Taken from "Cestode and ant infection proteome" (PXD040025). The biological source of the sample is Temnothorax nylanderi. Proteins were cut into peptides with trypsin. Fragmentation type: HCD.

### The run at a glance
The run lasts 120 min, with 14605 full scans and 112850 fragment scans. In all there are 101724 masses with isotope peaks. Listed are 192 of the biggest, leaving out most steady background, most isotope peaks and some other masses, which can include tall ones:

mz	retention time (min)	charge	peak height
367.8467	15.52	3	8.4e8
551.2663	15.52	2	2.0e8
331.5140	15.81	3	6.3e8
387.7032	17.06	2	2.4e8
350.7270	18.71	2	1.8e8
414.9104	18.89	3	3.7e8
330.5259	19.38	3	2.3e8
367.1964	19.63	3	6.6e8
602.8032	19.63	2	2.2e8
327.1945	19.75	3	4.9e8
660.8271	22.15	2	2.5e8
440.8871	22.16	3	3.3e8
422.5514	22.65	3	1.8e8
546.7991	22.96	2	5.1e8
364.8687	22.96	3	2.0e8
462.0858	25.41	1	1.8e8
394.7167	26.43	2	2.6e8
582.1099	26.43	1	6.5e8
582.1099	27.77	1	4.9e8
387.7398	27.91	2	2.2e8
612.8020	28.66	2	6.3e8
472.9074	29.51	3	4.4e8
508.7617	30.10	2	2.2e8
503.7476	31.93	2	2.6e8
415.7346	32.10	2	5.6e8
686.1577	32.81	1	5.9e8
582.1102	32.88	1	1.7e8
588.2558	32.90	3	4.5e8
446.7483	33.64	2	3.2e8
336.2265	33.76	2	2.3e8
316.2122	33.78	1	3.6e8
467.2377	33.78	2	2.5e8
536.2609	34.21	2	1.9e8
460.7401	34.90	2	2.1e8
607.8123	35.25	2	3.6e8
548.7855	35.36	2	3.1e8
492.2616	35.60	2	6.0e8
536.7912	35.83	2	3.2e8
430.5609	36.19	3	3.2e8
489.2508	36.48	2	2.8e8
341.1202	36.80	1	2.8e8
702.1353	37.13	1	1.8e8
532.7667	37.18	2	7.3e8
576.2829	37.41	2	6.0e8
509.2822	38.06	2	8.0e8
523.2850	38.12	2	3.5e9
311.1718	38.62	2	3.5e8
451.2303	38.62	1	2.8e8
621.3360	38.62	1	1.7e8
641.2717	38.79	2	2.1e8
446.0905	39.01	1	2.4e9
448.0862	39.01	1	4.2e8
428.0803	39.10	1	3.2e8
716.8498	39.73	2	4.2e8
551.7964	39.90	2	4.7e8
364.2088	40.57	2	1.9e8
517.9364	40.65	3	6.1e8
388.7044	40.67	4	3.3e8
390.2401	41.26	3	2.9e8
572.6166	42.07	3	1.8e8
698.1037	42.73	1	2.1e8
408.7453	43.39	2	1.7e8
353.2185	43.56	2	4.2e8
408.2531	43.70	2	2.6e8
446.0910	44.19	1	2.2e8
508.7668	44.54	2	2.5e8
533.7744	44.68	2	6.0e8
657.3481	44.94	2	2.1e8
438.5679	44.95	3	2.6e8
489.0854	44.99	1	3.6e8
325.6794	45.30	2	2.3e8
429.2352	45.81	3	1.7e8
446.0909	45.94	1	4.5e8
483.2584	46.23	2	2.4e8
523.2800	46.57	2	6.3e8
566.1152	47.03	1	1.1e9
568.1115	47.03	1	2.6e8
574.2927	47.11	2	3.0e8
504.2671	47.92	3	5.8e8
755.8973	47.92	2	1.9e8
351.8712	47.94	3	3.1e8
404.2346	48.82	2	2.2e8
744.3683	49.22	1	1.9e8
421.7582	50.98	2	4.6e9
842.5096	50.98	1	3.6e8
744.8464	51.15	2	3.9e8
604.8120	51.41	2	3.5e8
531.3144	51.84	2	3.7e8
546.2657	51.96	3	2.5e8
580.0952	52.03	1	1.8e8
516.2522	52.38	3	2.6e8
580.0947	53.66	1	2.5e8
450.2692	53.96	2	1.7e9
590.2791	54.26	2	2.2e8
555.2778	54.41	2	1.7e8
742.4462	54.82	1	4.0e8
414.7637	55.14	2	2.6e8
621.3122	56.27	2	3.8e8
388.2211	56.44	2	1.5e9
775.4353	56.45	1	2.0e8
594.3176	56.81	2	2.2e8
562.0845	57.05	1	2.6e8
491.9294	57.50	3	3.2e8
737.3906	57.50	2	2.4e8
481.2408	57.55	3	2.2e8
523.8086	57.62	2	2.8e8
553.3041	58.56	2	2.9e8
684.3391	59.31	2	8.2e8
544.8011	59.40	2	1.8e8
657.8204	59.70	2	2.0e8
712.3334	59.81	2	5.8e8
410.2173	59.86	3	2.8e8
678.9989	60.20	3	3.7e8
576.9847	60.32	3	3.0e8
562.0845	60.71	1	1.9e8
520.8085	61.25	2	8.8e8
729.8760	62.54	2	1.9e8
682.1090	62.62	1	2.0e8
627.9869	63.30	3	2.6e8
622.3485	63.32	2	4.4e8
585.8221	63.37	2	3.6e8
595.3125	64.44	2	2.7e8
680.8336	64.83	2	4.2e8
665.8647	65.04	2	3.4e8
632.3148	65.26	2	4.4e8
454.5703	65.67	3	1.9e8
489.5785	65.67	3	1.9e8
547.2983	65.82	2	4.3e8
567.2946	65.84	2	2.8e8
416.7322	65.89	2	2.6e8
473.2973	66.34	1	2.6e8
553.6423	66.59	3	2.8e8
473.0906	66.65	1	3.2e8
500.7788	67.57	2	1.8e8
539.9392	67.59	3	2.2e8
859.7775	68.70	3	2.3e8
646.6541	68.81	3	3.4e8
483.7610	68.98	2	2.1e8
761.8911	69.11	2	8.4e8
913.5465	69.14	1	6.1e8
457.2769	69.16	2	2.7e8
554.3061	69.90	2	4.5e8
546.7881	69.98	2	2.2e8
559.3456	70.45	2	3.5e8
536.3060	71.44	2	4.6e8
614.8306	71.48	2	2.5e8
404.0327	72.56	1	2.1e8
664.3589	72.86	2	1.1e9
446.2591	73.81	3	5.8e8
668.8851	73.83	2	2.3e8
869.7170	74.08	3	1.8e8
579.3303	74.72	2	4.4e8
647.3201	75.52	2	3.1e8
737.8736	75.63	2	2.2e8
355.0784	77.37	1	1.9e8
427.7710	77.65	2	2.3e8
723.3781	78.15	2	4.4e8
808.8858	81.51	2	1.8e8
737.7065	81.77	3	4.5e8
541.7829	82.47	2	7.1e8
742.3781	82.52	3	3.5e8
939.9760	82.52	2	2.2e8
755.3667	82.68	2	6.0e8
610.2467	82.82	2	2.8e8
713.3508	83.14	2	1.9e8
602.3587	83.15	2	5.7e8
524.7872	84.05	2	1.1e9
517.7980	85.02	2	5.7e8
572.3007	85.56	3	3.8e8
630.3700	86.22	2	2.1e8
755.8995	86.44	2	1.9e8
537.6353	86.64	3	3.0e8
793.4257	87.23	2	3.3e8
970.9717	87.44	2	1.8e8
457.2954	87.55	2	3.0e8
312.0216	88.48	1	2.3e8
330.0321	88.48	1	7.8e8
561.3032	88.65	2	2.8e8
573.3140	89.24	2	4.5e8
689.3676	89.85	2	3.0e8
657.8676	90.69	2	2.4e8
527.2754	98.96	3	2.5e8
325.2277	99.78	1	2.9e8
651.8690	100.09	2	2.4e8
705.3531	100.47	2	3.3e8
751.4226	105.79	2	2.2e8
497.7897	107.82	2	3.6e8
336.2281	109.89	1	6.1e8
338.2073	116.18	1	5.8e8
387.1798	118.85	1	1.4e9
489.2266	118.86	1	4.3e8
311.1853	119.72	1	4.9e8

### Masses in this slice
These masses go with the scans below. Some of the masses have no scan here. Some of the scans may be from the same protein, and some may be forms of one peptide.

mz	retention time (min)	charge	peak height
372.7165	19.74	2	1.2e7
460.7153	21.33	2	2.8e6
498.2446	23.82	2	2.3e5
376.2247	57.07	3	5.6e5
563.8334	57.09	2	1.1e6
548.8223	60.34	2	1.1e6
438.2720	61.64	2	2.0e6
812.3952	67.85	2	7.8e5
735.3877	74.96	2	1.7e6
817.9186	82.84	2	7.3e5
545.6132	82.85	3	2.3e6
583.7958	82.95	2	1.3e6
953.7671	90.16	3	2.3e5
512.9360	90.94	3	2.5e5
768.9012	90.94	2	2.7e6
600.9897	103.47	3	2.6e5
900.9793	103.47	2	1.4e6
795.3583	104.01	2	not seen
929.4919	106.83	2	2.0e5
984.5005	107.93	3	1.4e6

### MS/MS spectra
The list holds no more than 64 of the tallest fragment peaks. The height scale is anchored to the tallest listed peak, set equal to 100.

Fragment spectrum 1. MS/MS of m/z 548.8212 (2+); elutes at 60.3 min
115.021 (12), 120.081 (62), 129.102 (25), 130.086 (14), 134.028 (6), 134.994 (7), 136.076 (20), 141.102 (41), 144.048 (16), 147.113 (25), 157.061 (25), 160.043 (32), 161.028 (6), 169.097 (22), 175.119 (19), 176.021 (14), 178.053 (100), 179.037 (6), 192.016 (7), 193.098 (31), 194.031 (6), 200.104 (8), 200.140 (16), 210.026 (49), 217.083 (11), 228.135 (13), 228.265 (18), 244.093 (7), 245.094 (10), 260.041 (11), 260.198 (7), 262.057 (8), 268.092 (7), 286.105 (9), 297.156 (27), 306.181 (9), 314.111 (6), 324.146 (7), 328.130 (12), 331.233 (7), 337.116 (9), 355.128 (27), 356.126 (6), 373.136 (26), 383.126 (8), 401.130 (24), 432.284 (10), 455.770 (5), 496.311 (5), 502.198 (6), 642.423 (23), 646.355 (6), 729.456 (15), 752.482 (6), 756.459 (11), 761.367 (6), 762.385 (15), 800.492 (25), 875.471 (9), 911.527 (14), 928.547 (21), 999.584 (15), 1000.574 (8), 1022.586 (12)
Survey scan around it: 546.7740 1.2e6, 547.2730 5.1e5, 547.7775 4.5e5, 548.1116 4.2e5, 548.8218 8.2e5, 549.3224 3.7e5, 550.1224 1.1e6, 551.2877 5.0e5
Peaks accounted for: 147.113 -> y1 +K, 260.198 -> y2 +L, 331.233 -> y3 +A, 432.284 -> y4 +T, 642.423 -> y6 +PL, 729.456 -> y7 +S, 800.492 -> y8 +A, 928.547 -> y9 +Q, 999.584 -> y10 +A, 169.097 -> b2 +PA, 297.156 -> b3 +Q, 129.102 -> y1-H2O, 130.086 -> y1-NH3, 911.527 -> y9-NH3, 455.770 -> y9-H2O²⁺, 141.102 -> a2, 496.311 -> int PLTAL
Top hit: PAQASPLTALK
Estimated confidence: 0.99
Could also be: none
From: Eukaryotic translation initiation factor 3 subunit K (DBV15_03861, A0A4S2JMY9, Temnothorax longispinosus)

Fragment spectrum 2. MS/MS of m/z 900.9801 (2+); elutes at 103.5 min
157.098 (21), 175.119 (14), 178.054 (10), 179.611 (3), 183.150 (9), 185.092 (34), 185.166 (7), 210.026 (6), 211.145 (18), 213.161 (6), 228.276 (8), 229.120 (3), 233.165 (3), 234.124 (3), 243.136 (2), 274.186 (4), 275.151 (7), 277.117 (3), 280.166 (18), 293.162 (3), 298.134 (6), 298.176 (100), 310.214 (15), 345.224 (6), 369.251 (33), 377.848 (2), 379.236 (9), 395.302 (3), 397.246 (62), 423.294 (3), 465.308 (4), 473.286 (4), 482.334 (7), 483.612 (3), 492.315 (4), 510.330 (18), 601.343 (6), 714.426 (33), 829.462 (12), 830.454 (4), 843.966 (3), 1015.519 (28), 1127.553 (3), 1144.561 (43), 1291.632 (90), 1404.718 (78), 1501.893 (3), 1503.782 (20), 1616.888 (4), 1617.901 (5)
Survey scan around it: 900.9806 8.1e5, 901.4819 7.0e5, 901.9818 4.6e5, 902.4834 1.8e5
Peaks accounted for: 175.119 -> y1 +R, 274.186 -> y2 +V, 345.224 -> y3 +A, 473.286 -> y4 +Q, 601.343 -> y5 +Q, 714.426 -> y6 +L, 829.462 -> y7 +D, 1015.519 -> y9 +DA, 1144.561 -> y10 +E, 1291.632 -> y11 +F, 1404.718 -> y12 +I, 1503.782 -> y13 +V, 185.092 -> b2 +SP, 298.176 -> b3 +L, 397.246 -> b4 +V, 510.330 -> b5 +I, 280.166 -> b3-H2O, 379.236 -> b4-H2O, 492.315 -> b5-H2O, 157.098 -> a2, 369.251 -> a4, 482.334 -> a5, 183.150 -> int PL-CO, 185.166 -> int LV-CO, 211.145 -> int PL, 213.161 -> int LV, 229.120 -> int DL, 277.117 -> int FE, 310.214 -> int PLV
Top hit: SPLVIFEDADLQQAVR
Estimated confidence: 0.99
Could also be: none
From: Eukaryotic translation initiation factor 3 subunit K (DBV15_03861, A0A4S2JMY9, Temnothorax longispinosus)

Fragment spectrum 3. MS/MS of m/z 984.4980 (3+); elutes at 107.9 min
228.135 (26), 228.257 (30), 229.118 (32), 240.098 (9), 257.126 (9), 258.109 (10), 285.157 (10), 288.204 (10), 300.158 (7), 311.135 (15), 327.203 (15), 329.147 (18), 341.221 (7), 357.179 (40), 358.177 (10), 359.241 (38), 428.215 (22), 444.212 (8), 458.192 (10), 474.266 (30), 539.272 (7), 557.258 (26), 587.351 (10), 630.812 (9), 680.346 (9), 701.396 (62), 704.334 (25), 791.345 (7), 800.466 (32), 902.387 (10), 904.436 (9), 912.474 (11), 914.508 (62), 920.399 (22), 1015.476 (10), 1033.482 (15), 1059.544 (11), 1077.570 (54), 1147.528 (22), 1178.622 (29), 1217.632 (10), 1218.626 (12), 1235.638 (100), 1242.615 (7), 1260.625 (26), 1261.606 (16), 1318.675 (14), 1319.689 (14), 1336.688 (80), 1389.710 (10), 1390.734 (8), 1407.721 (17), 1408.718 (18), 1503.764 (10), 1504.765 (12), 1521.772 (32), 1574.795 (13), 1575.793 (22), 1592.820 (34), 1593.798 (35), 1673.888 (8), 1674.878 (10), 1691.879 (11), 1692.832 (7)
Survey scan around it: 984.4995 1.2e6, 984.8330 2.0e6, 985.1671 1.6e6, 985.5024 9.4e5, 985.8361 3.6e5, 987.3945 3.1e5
Peaks accounted for: 1235.638 -> y10, 357.179 -> b4, 428.215 -> b5 +A, 912.474 -> b9, 1261.606 -> b12 +YDA, 1217.632 -> y10-H2O, 1218.626 -> y10-NH3, 1574.795 -> y13-NH3, 1575.793 -> y13-NH3 13C
Top hit: GN[Deamidated]LAANEIKYDAVEVQANNM[Oxidation]TLRFPR
Estimated confidence: 0.15
Could also be: GNLAANEIKYDAVEVQANNM[Oxidation]TLRFPR at M+1 0.10; GNLAANEIKYDAVEVQ[Deamidated]ANNM[Oxidation]TLRFPR 0.05
The extra dalton could be deamidation or an isotope peak.
From: Eukaryotic translation initiation factor 3 subunit K (DBV15_03861, A0A4S2JMY9, Temnothorax longispinosus), if the peptide is right

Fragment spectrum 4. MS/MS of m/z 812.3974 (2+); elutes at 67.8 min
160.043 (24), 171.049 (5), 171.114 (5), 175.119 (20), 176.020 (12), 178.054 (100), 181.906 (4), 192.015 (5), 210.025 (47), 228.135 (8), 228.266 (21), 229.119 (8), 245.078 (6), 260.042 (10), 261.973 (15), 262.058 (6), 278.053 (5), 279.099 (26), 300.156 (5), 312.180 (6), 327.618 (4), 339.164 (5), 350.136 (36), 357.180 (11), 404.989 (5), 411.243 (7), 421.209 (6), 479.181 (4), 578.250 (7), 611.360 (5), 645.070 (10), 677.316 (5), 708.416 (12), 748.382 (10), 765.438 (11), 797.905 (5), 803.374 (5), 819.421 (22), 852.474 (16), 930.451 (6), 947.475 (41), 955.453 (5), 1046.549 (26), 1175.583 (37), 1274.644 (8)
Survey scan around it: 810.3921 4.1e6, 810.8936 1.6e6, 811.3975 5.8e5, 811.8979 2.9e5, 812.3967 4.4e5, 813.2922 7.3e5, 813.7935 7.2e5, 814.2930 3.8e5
Peaks accounted for: 175.119 -> y1 +R, 748.382 -> y6, 819.421 -> y7 +A, 947.475 -> y8 +Q, 1046.549 -> y9 +V, 1175.583 -> y10 +E, 1274.644 -> y11 +V, 279.099 -> b2 +YD, 350.136 -> b3 +A, 578.250 -> b5 +VE, 677.316 -> b6 +V, 930.451 -> y8-NH3, 300.156 -> int AVE, 357.180 -> int EVQ
Top hit: YDAVEVQANNMTLR
Estimated confidence: 0.99
Could also be: none
From: Eukaryotic translation initiation factor 3 subunit K (DBV15_03861, A0A4S2JMY9, Temnothorax longispinosus)

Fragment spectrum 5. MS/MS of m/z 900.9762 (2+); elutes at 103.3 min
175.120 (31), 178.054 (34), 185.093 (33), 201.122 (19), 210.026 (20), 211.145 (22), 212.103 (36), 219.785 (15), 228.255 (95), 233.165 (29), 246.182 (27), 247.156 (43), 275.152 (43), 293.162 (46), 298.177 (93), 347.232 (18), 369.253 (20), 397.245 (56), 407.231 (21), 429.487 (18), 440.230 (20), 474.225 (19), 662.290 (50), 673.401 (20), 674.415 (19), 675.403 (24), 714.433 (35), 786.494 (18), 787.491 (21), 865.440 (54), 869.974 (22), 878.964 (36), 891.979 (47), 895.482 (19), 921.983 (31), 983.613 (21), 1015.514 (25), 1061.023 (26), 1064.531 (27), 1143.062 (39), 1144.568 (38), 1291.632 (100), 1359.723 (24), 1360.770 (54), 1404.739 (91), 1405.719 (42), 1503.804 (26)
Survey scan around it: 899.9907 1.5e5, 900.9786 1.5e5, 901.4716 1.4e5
Same precursor as scan 2 and at about the same time. Recurring here: scan 2's b4, y1, y6, y9, y10, y11, y12 and y13.
Peaks accounted for: 175.120 -> y1 +R, 714.433 -> y6, 1015.514 -> y9 +DAD, 1144.568 -> y10 +E, 1291.632 -> y11 +F, 1404.739 -> y12 +I, 1503.804 -> y13 +V, 185.093 -> b2 +SP, 298.177 -> b3 +L, 397.245 -> b4 +V, 369.253 -> a4, 891.979 -> precursor-H2O²⁺
Top hit: SPLVIFEDADLQQAVR
Estimated confidence: 0.99
Could also be: none
From: Eukaryotic translation initiation factor 3 subunit K (DBV15_03861, A0A4S2JMY9, Temnothorax longispinosus)

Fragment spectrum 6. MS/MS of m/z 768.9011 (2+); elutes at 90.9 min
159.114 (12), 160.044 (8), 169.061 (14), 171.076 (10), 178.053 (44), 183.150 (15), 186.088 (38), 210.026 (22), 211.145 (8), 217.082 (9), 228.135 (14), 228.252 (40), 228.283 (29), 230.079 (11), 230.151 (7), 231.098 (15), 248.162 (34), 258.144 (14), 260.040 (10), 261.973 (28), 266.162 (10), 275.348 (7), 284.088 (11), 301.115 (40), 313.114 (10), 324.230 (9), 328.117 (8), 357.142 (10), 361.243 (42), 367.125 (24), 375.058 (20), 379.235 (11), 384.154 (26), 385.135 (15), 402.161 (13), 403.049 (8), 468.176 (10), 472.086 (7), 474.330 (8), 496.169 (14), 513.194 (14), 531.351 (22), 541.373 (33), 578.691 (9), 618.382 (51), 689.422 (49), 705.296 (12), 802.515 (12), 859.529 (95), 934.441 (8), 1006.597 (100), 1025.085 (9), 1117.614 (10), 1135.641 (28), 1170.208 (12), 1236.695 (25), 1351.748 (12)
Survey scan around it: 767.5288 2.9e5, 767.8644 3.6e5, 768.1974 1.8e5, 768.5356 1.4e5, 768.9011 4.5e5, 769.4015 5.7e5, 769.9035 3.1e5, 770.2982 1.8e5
Peaks accounted for: 248.162 -> y2 +TK, 361.243 -> y3 +L, 474.330 -> y4 +I, 531.351 -> y5 +G, 618.382 -> y6 +S, 689.422 -> y7 +A, 802.515 -> y8 +L, 859.529 -> y9 +G, 1006.597 -> y10 +F, 1135.641 -> y11 +E, 1236.695 -> y12 +T, 186.088 -> b2 +AN, 301.115 -> b3 +D, 402.161 -> b4 +T, 230.151 -> y2-H2O, 169.061 -> b2-NH3, 284.088 -> b3-NH3, 384.154 -> b4-H2O, 385.135 -> b4-NH3, 513.194 -> b5-H2O, 217.082 -> int DT, 230.079 -> int ND, 231.098 -> int TE, 258.144 -> int SGI
Top hit: ANDTEFGLASGILTK
Estimated confidence: 0.99
Could also be: none
From: Eukaryotic translation initiation factor 3 subunit K (DBV15_03861, A0A4S2JMY9, Temnothorax longispinosus)

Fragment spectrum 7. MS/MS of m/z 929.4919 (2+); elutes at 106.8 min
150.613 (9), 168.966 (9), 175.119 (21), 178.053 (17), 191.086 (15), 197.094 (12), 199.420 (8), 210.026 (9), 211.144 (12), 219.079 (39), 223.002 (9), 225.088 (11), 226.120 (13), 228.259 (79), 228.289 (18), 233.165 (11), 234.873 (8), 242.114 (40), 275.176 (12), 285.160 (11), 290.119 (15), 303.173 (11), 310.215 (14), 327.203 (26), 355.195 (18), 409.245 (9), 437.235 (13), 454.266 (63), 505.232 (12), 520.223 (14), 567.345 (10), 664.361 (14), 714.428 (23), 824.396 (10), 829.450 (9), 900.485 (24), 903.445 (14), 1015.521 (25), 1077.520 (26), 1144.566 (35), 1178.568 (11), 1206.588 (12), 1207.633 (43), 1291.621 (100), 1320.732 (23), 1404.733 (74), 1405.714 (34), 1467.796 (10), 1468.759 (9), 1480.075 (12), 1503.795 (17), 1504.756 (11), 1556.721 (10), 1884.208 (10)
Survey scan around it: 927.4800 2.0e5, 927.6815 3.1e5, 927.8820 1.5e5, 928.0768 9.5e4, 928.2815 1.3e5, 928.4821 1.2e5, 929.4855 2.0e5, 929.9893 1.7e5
Peaks accounted for: 175.119 -> y1 +R, 829.450 -> y7, 900.485 -> y8 +A, 1015.521 -> y9 +D, 1291.621 -> y11 +FE, 1404.733 -> y12 +I, 1503.795 -> y13 +V, 242.114 -> b2 +[Carbamidomethyl]-SP, 355.195 -> b3 +L, 454.266 -> b4 +V, 567.345 -> b5 +I, 714.428 -> b6 +F, 1144.566 -> b10, 327.203 -> a3, 211.144 -> int PL, 310.215 -> int PLV, 505.232 -> int IFED
Top hit: [Carbamidomethyl]-SPLVIFEDADLQQAVR
Estimated confidence: 0.45
Could also be: none
From: Eukaryotic translation initiation factor 3 subunit K (DBV15_03861, A0A4S2JMY9, Temnothorax longispinosus), if the peptide is right

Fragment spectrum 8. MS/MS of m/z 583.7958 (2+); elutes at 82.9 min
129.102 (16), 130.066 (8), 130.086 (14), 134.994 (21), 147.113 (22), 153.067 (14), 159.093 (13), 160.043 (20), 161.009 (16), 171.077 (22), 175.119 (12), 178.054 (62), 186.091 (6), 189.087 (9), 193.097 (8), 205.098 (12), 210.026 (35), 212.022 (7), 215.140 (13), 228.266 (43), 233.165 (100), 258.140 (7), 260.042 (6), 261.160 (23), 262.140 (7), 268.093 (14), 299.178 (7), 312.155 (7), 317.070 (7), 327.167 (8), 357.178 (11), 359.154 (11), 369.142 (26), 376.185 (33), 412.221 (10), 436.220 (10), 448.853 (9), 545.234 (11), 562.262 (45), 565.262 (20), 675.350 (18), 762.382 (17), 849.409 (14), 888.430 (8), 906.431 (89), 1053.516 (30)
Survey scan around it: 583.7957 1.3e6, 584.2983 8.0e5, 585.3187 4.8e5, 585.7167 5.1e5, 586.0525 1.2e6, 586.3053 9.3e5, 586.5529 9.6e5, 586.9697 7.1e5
Peaks accounted for: 147.113 -> y1 +K, 262.140 -> y2 +D, 376.185 -> y3 +N, 562.262 -> y4 +W, 675.350 -> y5 +L, 762.382 -> y6 +S, 849.409 -> y7 +S, 906.431 -> y8 +G, 1053.516 -> y9 +F, 261.160 -> b2 +LF, 129.102 -> y1-H2O, 130.086 -> y1-NH3, 359.154 -> y3-NH3, 545.234 -> y4-NH3, 888.430 -> b8-NH3, 233.165 -> a2, 205.098 -> int FG, 159.093 -> imm. W
Top hit: LFGSSLWNDK
Estimated confidence: 0.99
Could also be: none
From: Eukaryotic translation initiation factor 3 subunit K (DBV15_03861, A0A4S2JMY9, Temnothorax longispinosus)

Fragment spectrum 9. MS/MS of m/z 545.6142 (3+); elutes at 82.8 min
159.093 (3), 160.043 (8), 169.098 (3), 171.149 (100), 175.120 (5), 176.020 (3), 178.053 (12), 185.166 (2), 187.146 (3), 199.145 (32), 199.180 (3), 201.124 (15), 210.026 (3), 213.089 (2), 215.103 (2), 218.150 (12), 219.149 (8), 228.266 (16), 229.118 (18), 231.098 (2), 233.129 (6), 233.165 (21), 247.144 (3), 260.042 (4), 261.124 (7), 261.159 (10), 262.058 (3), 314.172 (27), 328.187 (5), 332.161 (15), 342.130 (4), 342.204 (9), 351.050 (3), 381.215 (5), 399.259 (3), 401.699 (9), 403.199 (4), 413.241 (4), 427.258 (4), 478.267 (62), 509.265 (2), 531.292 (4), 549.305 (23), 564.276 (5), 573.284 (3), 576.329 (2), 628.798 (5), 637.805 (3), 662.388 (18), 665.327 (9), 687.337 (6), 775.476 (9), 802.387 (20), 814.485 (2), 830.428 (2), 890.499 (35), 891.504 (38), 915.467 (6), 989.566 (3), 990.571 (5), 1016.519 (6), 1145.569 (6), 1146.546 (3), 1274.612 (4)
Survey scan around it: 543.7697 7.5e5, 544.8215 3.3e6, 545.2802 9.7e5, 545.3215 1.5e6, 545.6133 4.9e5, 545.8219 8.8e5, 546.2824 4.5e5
Peaks accounted for: 175.120 -> y1 +R, 665.327 -> y5, 802.387 -> y6 +H, 401.699 -> y6²⁺, 915.467 -> y7 +I, 1016.519 -> y8 +T, 1145.569 -> y9 +E, 573.284 -> y9²⁺, 1274.612 -> y10 +E, 637.805 -> y10²⁺, 687.337 -> y11²⁺ +V, 261.159 -> b2 +LF, 564.276 -> y9-H2O²⁺, 628.798 -> y10-H2O²⁺, 233.165 -> a2
Top hit: LFVEETIHDEFVR at M+1
Estimated confidence: 0.99
Could also be: none
From: Eukaryotic translation initiation factor 3 subunit K (DBV15_03861, A0A4S2JMY9, Temnothorax longispinosus)

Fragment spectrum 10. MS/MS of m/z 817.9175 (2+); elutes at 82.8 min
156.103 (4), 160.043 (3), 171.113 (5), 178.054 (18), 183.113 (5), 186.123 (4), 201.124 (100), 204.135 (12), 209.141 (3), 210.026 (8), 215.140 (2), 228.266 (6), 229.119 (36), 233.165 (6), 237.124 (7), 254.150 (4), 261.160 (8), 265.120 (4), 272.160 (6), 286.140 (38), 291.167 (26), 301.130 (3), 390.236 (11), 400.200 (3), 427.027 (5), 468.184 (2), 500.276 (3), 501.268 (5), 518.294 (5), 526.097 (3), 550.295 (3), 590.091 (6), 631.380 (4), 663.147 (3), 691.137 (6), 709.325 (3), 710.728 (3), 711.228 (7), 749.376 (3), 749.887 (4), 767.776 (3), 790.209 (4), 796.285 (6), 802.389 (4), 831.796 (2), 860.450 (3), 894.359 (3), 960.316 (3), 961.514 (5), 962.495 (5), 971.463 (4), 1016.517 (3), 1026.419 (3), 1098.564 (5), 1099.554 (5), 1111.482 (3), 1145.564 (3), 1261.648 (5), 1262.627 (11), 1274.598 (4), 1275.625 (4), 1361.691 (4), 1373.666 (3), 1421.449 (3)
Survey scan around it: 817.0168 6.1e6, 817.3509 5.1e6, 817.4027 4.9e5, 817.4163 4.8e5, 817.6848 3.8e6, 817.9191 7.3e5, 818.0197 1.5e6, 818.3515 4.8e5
Peaks accounted for: 550.295 -> y4, 802.389 -> y6 +HD, 1016.517 -> y8 +TI, 1145.564 -> y9 +E, 1274.598 -> y10 +E, 1373.666 -> y11 +V, 261.160 -> b2 +LF, 233.165 -> a2
Top hit: LFVEETIHDEFVR at M+1
Estimated confidence: 0.65
Could also be: none
From: Eukaryotic translation initiation factor 3 subunit K (DBV15_03861, A0A4S2JMY9, Temnothorax longispinosus), if the peptide is right

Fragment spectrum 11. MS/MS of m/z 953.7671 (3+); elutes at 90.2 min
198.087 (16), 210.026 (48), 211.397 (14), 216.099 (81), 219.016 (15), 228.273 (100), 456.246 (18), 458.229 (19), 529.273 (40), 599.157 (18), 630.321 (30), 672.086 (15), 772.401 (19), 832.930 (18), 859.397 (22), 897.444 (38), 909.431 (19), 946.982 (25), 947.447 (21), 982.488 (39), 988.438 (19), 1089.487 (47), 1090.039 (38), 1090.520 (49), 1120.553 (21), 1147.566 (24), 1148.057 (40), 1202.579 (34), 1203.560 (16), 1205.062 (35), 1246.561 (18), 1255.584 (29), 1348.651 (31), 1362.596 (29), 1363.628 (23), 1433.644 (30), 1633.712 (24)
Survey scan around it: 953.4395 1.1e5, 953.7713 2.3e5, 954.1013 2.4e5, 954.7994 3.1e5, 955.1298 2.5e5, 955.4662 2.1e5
Peaks accounted for: 832.930 -> y14²⁺, 897.444 -> y15²⁺ +E, 946.982 -> y16²⁺ +V, 982.488 -> y17²⁺ +A, 1090.039 -> y19²⁺ +SQ, 1147.566 -> y20²⁺ +D, 1205.062 -> y21²⁺ +D, 1255.584 -> y22²⁺ +T, 1348.651 -> y24²⁺ +GQ[Deamidated], 1246.561 -> y22-H2O²⁺
Top hit: YGQ[Deamidated]TDDSQAVEFTEEELQTADGLRR
Estimated confidence: 0.55
Could also be: YGQTDDSQAVEFTEEELQTADGLRR at M+1 0.30
The extra dalton could be deamidation or an isotope peak.
From: Eukaryotic translation initiation factor 3 subunit K (DBV15_03861, A0A4S2JMY9, Temnothorax longispinosus)

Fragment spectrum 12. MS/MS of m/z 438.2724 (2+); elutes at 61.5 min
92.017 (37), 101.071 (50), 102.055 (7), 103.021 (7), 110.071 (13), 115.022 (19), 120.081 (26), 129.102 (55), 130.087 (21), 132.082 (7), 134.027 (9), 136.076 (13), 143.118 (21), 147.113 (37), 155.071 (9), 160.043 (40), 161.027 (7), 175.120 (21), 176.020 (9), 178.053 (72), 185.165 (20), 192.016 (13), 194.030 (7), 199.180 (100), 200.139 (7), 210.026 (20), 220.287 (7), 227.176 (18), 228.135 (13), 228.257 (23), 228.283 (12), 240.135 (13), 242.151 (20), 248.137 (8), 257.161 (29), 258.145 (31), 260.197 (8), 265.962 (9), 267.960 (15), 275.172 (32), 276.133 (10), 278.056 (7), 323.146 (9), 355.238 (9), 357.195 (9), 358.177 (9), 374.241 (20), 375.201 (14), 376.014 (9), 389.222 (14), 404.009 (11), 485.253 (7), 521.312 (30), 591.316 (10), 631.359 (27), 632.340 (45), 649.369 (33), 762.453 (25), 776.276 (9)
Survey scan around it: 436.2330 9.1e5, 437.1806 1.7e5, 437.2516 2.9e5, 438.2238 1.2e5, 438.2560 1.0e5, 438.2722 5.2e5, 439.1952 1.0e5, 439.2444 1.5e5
Peaks accounted for: 147.113 -> y1 +K, 275.172 -> y2 +Q, 374.241 -> y3 +V, 521.312 -> y4 +F, 649.369 -> y5 +Q, 762.453 -> y6 +I, 227.176 -> b2 +LI, 355.238 -> b3 +Q, 129.102 -> y1-H2O, 130.087 -> y1-NH3, 257.161 -> y2-H2O, 258.145 -> y2-NH3, 632.340 -> y5-NH3, 199.180 -> a2, 375.201 -> int QFV, 389.222 -> int IQF, 101.071 -> imm. Q, 120.081 -> imm. F
Top hit: LIQFVQK
Estimated confidence: 0.85
Could also be: LLQFVQK 0.10
Mass alone cannot separate the I and L versions.
From: Eukaryotic translation initiation factor 3 subunit K (DBV15_03861, A0A4S2JMY9, Temnothorax longispinosus)

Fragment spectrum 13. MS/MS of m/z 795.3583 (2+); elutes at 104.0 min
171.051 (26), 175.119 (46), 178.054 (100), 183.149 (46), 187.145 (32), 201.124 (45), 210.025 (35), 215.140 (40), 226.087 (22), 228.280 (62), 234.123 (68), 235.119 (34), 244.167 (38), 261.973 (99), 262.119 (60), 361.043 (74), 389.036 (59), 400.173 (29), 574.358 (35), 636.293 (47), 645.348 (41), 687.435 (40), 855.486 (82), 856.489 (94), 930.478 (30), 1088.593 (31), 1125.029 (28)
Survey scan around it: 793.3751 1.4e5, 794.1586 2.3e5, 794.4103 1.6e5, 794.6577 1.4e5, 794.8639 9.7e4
Peaks accounted for: -
Top hit: not identified

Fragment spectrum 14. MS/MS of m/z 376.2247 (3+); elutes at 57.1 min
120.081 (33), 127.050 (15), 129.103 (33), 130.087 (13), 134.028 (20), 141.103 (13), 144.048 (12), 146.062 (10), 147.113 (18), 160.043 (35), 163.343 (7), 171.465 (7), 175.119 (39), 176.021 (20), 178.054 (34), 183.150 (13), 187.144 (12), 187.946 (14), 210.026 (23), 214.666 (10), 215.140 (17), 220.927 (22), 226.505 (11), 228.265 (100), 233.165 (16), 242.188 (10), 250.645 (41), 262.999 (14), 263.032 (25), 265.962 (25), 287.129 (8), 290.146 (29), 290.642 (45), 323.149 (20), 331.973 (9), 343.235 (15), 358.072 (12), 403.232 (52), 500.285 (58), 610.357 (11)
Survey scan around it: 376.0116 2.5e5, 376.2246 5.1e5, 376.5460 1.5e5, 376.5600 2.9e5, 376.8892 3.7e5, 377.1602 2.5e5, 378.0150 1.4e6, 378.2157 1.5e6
Peaks accounted for: 175.119 -> y1 +R, 290.146 -> y2 +D, 403.232 -> y3 +L, 500.285 -> y4 +P, 250.645 -> y4²⁺, 242.188 -> b2 +KI, 343.235 -> b3 +T, 610.357 -> b6-NH3
Top hit: KITIGNPLDR
Estimated confidence: 0.99
Could also be: none
From: Eukaryotic translation initiation factor 3 subunit K (DBV15_03861, A0A4S2JMY9, Temnothorax longispinosus)

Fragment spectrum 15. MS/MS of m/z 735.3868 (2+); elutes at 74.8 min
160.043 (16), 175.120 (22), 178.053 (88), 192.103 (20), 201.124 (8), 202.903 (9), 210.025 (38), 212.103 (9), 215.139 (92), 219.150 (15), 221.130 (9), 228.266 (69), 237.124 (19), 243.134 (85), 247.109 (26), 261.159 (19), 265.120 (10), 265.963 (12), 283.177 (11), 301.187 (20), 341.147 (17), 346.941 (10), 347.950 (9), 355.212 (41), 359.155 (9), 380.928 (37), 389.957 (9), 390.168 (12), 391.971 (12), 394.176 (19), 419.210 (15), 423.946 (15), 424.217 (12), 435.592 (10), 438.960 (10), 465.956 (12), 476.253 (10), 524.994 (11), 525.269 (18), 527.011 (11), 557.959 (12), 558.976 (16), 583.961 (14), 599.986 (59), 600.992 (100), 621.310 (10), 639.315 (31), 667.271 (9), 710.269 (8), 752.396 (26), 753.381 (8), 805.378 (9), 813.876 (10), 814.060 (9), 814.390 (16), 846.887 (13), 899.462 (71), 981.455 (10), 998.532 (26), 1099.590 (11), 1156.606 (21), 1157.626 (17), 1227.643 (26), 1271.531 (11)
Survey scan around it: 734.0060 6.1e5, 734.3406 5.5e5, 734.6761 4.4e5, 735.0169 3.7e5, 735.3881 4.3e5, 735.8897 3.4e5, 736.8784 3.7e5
Peaks accounted for: 261.159 -> y2 +NK, 424.217 -> y3 +Y, 525.269 -> y4 +T, 639.315 -> y5 +N, 752.396 -> y6 +I, 899.462 -> y7 +F, 998.532 -> y8 +V, 1099.590 -> y9 +T, 1156.606 -> y10 +G, 1227.643 -> y11 +A, 243.134 -> b2 +IE, 621.310 -> y5-H2O, 215.139 -> a2, 476.253 -> int FINT
Top hit: IEAGTVFINTYNK
Estimated confidence: 0.99
Could also be: none
From: Eukaryotic translation initiation factor 3 subunit K (DBV15_03861, A0A4S2JMY9, Temnothorax longispinosus)

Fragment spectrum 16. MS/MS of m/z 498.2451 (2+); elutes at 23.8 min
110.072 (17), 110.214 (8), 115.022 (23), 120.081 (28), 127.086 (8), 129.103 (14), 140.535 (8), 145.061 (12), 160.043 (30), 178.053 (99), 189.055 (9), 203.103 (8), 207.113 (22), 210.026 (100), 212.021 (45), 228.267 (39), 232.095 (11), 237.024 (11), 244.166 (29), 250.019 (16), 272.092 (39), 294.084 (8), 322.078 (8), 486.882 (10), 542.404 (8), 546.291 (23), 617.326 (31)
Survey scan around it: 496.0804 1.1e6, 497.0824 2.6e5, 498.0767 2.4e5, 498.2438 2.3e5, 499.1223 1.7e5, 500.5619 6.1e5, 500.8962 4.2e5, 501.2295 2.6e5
Peaks accounted for: 244.166 -> y2 +PK, 546.291 -> y6, 617.326 -> y7 +A, 145.061 -> b2 +SG, 232.095 -> b3 +S, 129.103 -> y1-H2O, 120.081 -> imm. F
Top hit: SGSFAGSSAPK
Estimated confidence: 0.90
Could also be: none
From: PDZ and LIM domain protein Zasp isoform X7 (LOC112460070, A0A6J1QD91, Temnothorax curvispinosus)

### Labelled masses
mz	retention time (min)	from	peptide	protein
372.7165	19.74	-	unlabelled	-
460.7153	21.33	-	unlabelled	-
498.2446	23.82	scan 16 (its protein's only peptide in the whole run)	SGSFAGSSAPK	PDZ and LIM domain protein Zasp isoform X7 (A0A6J1QD91) (rests on one peptide)
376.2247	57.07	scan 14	KITIGNPLDR	Eukaryotic translation initiation factor 3 subunit K (A0A4S2JMY9)
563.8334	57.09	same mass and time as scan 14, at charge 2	KITIGNPLDR	Eukaryotic translation initiation factor 3 subunit K (A0A4S2JMY9)
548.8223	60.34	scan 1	PAQASPLTALK	Eukaryotic translation initiation factor 3 subunit K (A0A4S2JMY9)
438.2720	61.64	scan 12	LIQFVQK	Eukaryotic translation initiation factor 3 subunit K (A0A4S2JMY9)
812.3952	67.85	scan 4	YDAVEVQANNMTLR	Eukaryotic translation initiation factor 3 subunit K (A0A4S2JMY9)
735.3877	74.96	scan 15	IEAGTVFINTYNK	Eukaryotic translation initiation factor 3 subunit K (A0A4S2JMY9)
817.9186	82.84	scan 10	LFVEETIHDEFVR at M+1 (uncertain)	Eukaryotic translation initiation factor 3 subunit K (A0A4S2JMY9), if the peptide is right
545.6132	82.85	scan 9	LFVEETIHDEFVR at M+1	Eukaryotic translation initiation factor 3 subunit K (A0A4S2JMY9)
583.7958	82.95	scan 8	LFGSSLWNDK	Eukaryotic translation initiation factor 3 subunit K (A0A4S2JMY9)
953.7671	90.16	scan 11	YGQ[Deamidated]TDDSQAVEFTEEELQTADGLRR (uncertain)	Eukaryotic translation initiation factor 3 subunit K (A0A4S2JMY9)
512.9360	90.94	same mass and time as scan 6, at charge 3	ANDTEFGLASGILTK	Eukaryotic translation initiation factor 3 subunit K (A0A4S2JMY9)
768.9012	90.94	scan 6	ANDTEFGLASGILTK	Eukaryotic translation initiation factor 3 subunit K (A0A4S2JMY9)
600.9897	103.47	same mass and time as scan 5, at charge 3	SPLVIFEDADLQQAVR	Eukaryotic translation initiation factor 3 subunit K (A0A4S2JMY9)
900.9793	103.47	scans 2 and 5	SPLVIFEDADLQQAVR	Eukaryotic translation initiation factor 3 subunit K (A0A4S2JMY9)
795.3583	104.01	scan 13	unlabelled	-
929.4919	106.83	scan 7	[Carbamidomethyl]-SPLVIFEDADLQQAVR (only a guess)	Eukaryotic translation initiation factor 3 subunit K (A0A4S2JMY9), if the peptide is right
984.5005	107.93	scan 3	GN[Deamidated]LAANEIKYDAVEVQANNM[Oxidation]TLRFPR (only a guess)	Eukaryotic translation initiation factor 3 subunit K (A0A4S2JMY9), if the peptide is right

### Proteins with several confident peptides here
- Scans 1, 2, 4, 5, 6, 8, 9, 11, 12, 14 and 15: 10 peptides of Eukaryotic translation initiation factor 3 subunit K (DBV15_03861, A0A4S2JMY9, Temnothorax longispinosus). These scans cover residues 1892-1901, 1950-1974, 2048-2061, 2178-2188, 2258-2273, 2293-2305, 2313-2322, 2338-2344, 2407-2421 and 2433-2445 of its 2482 residues. Scans 3, 7 and 10 may belong here too.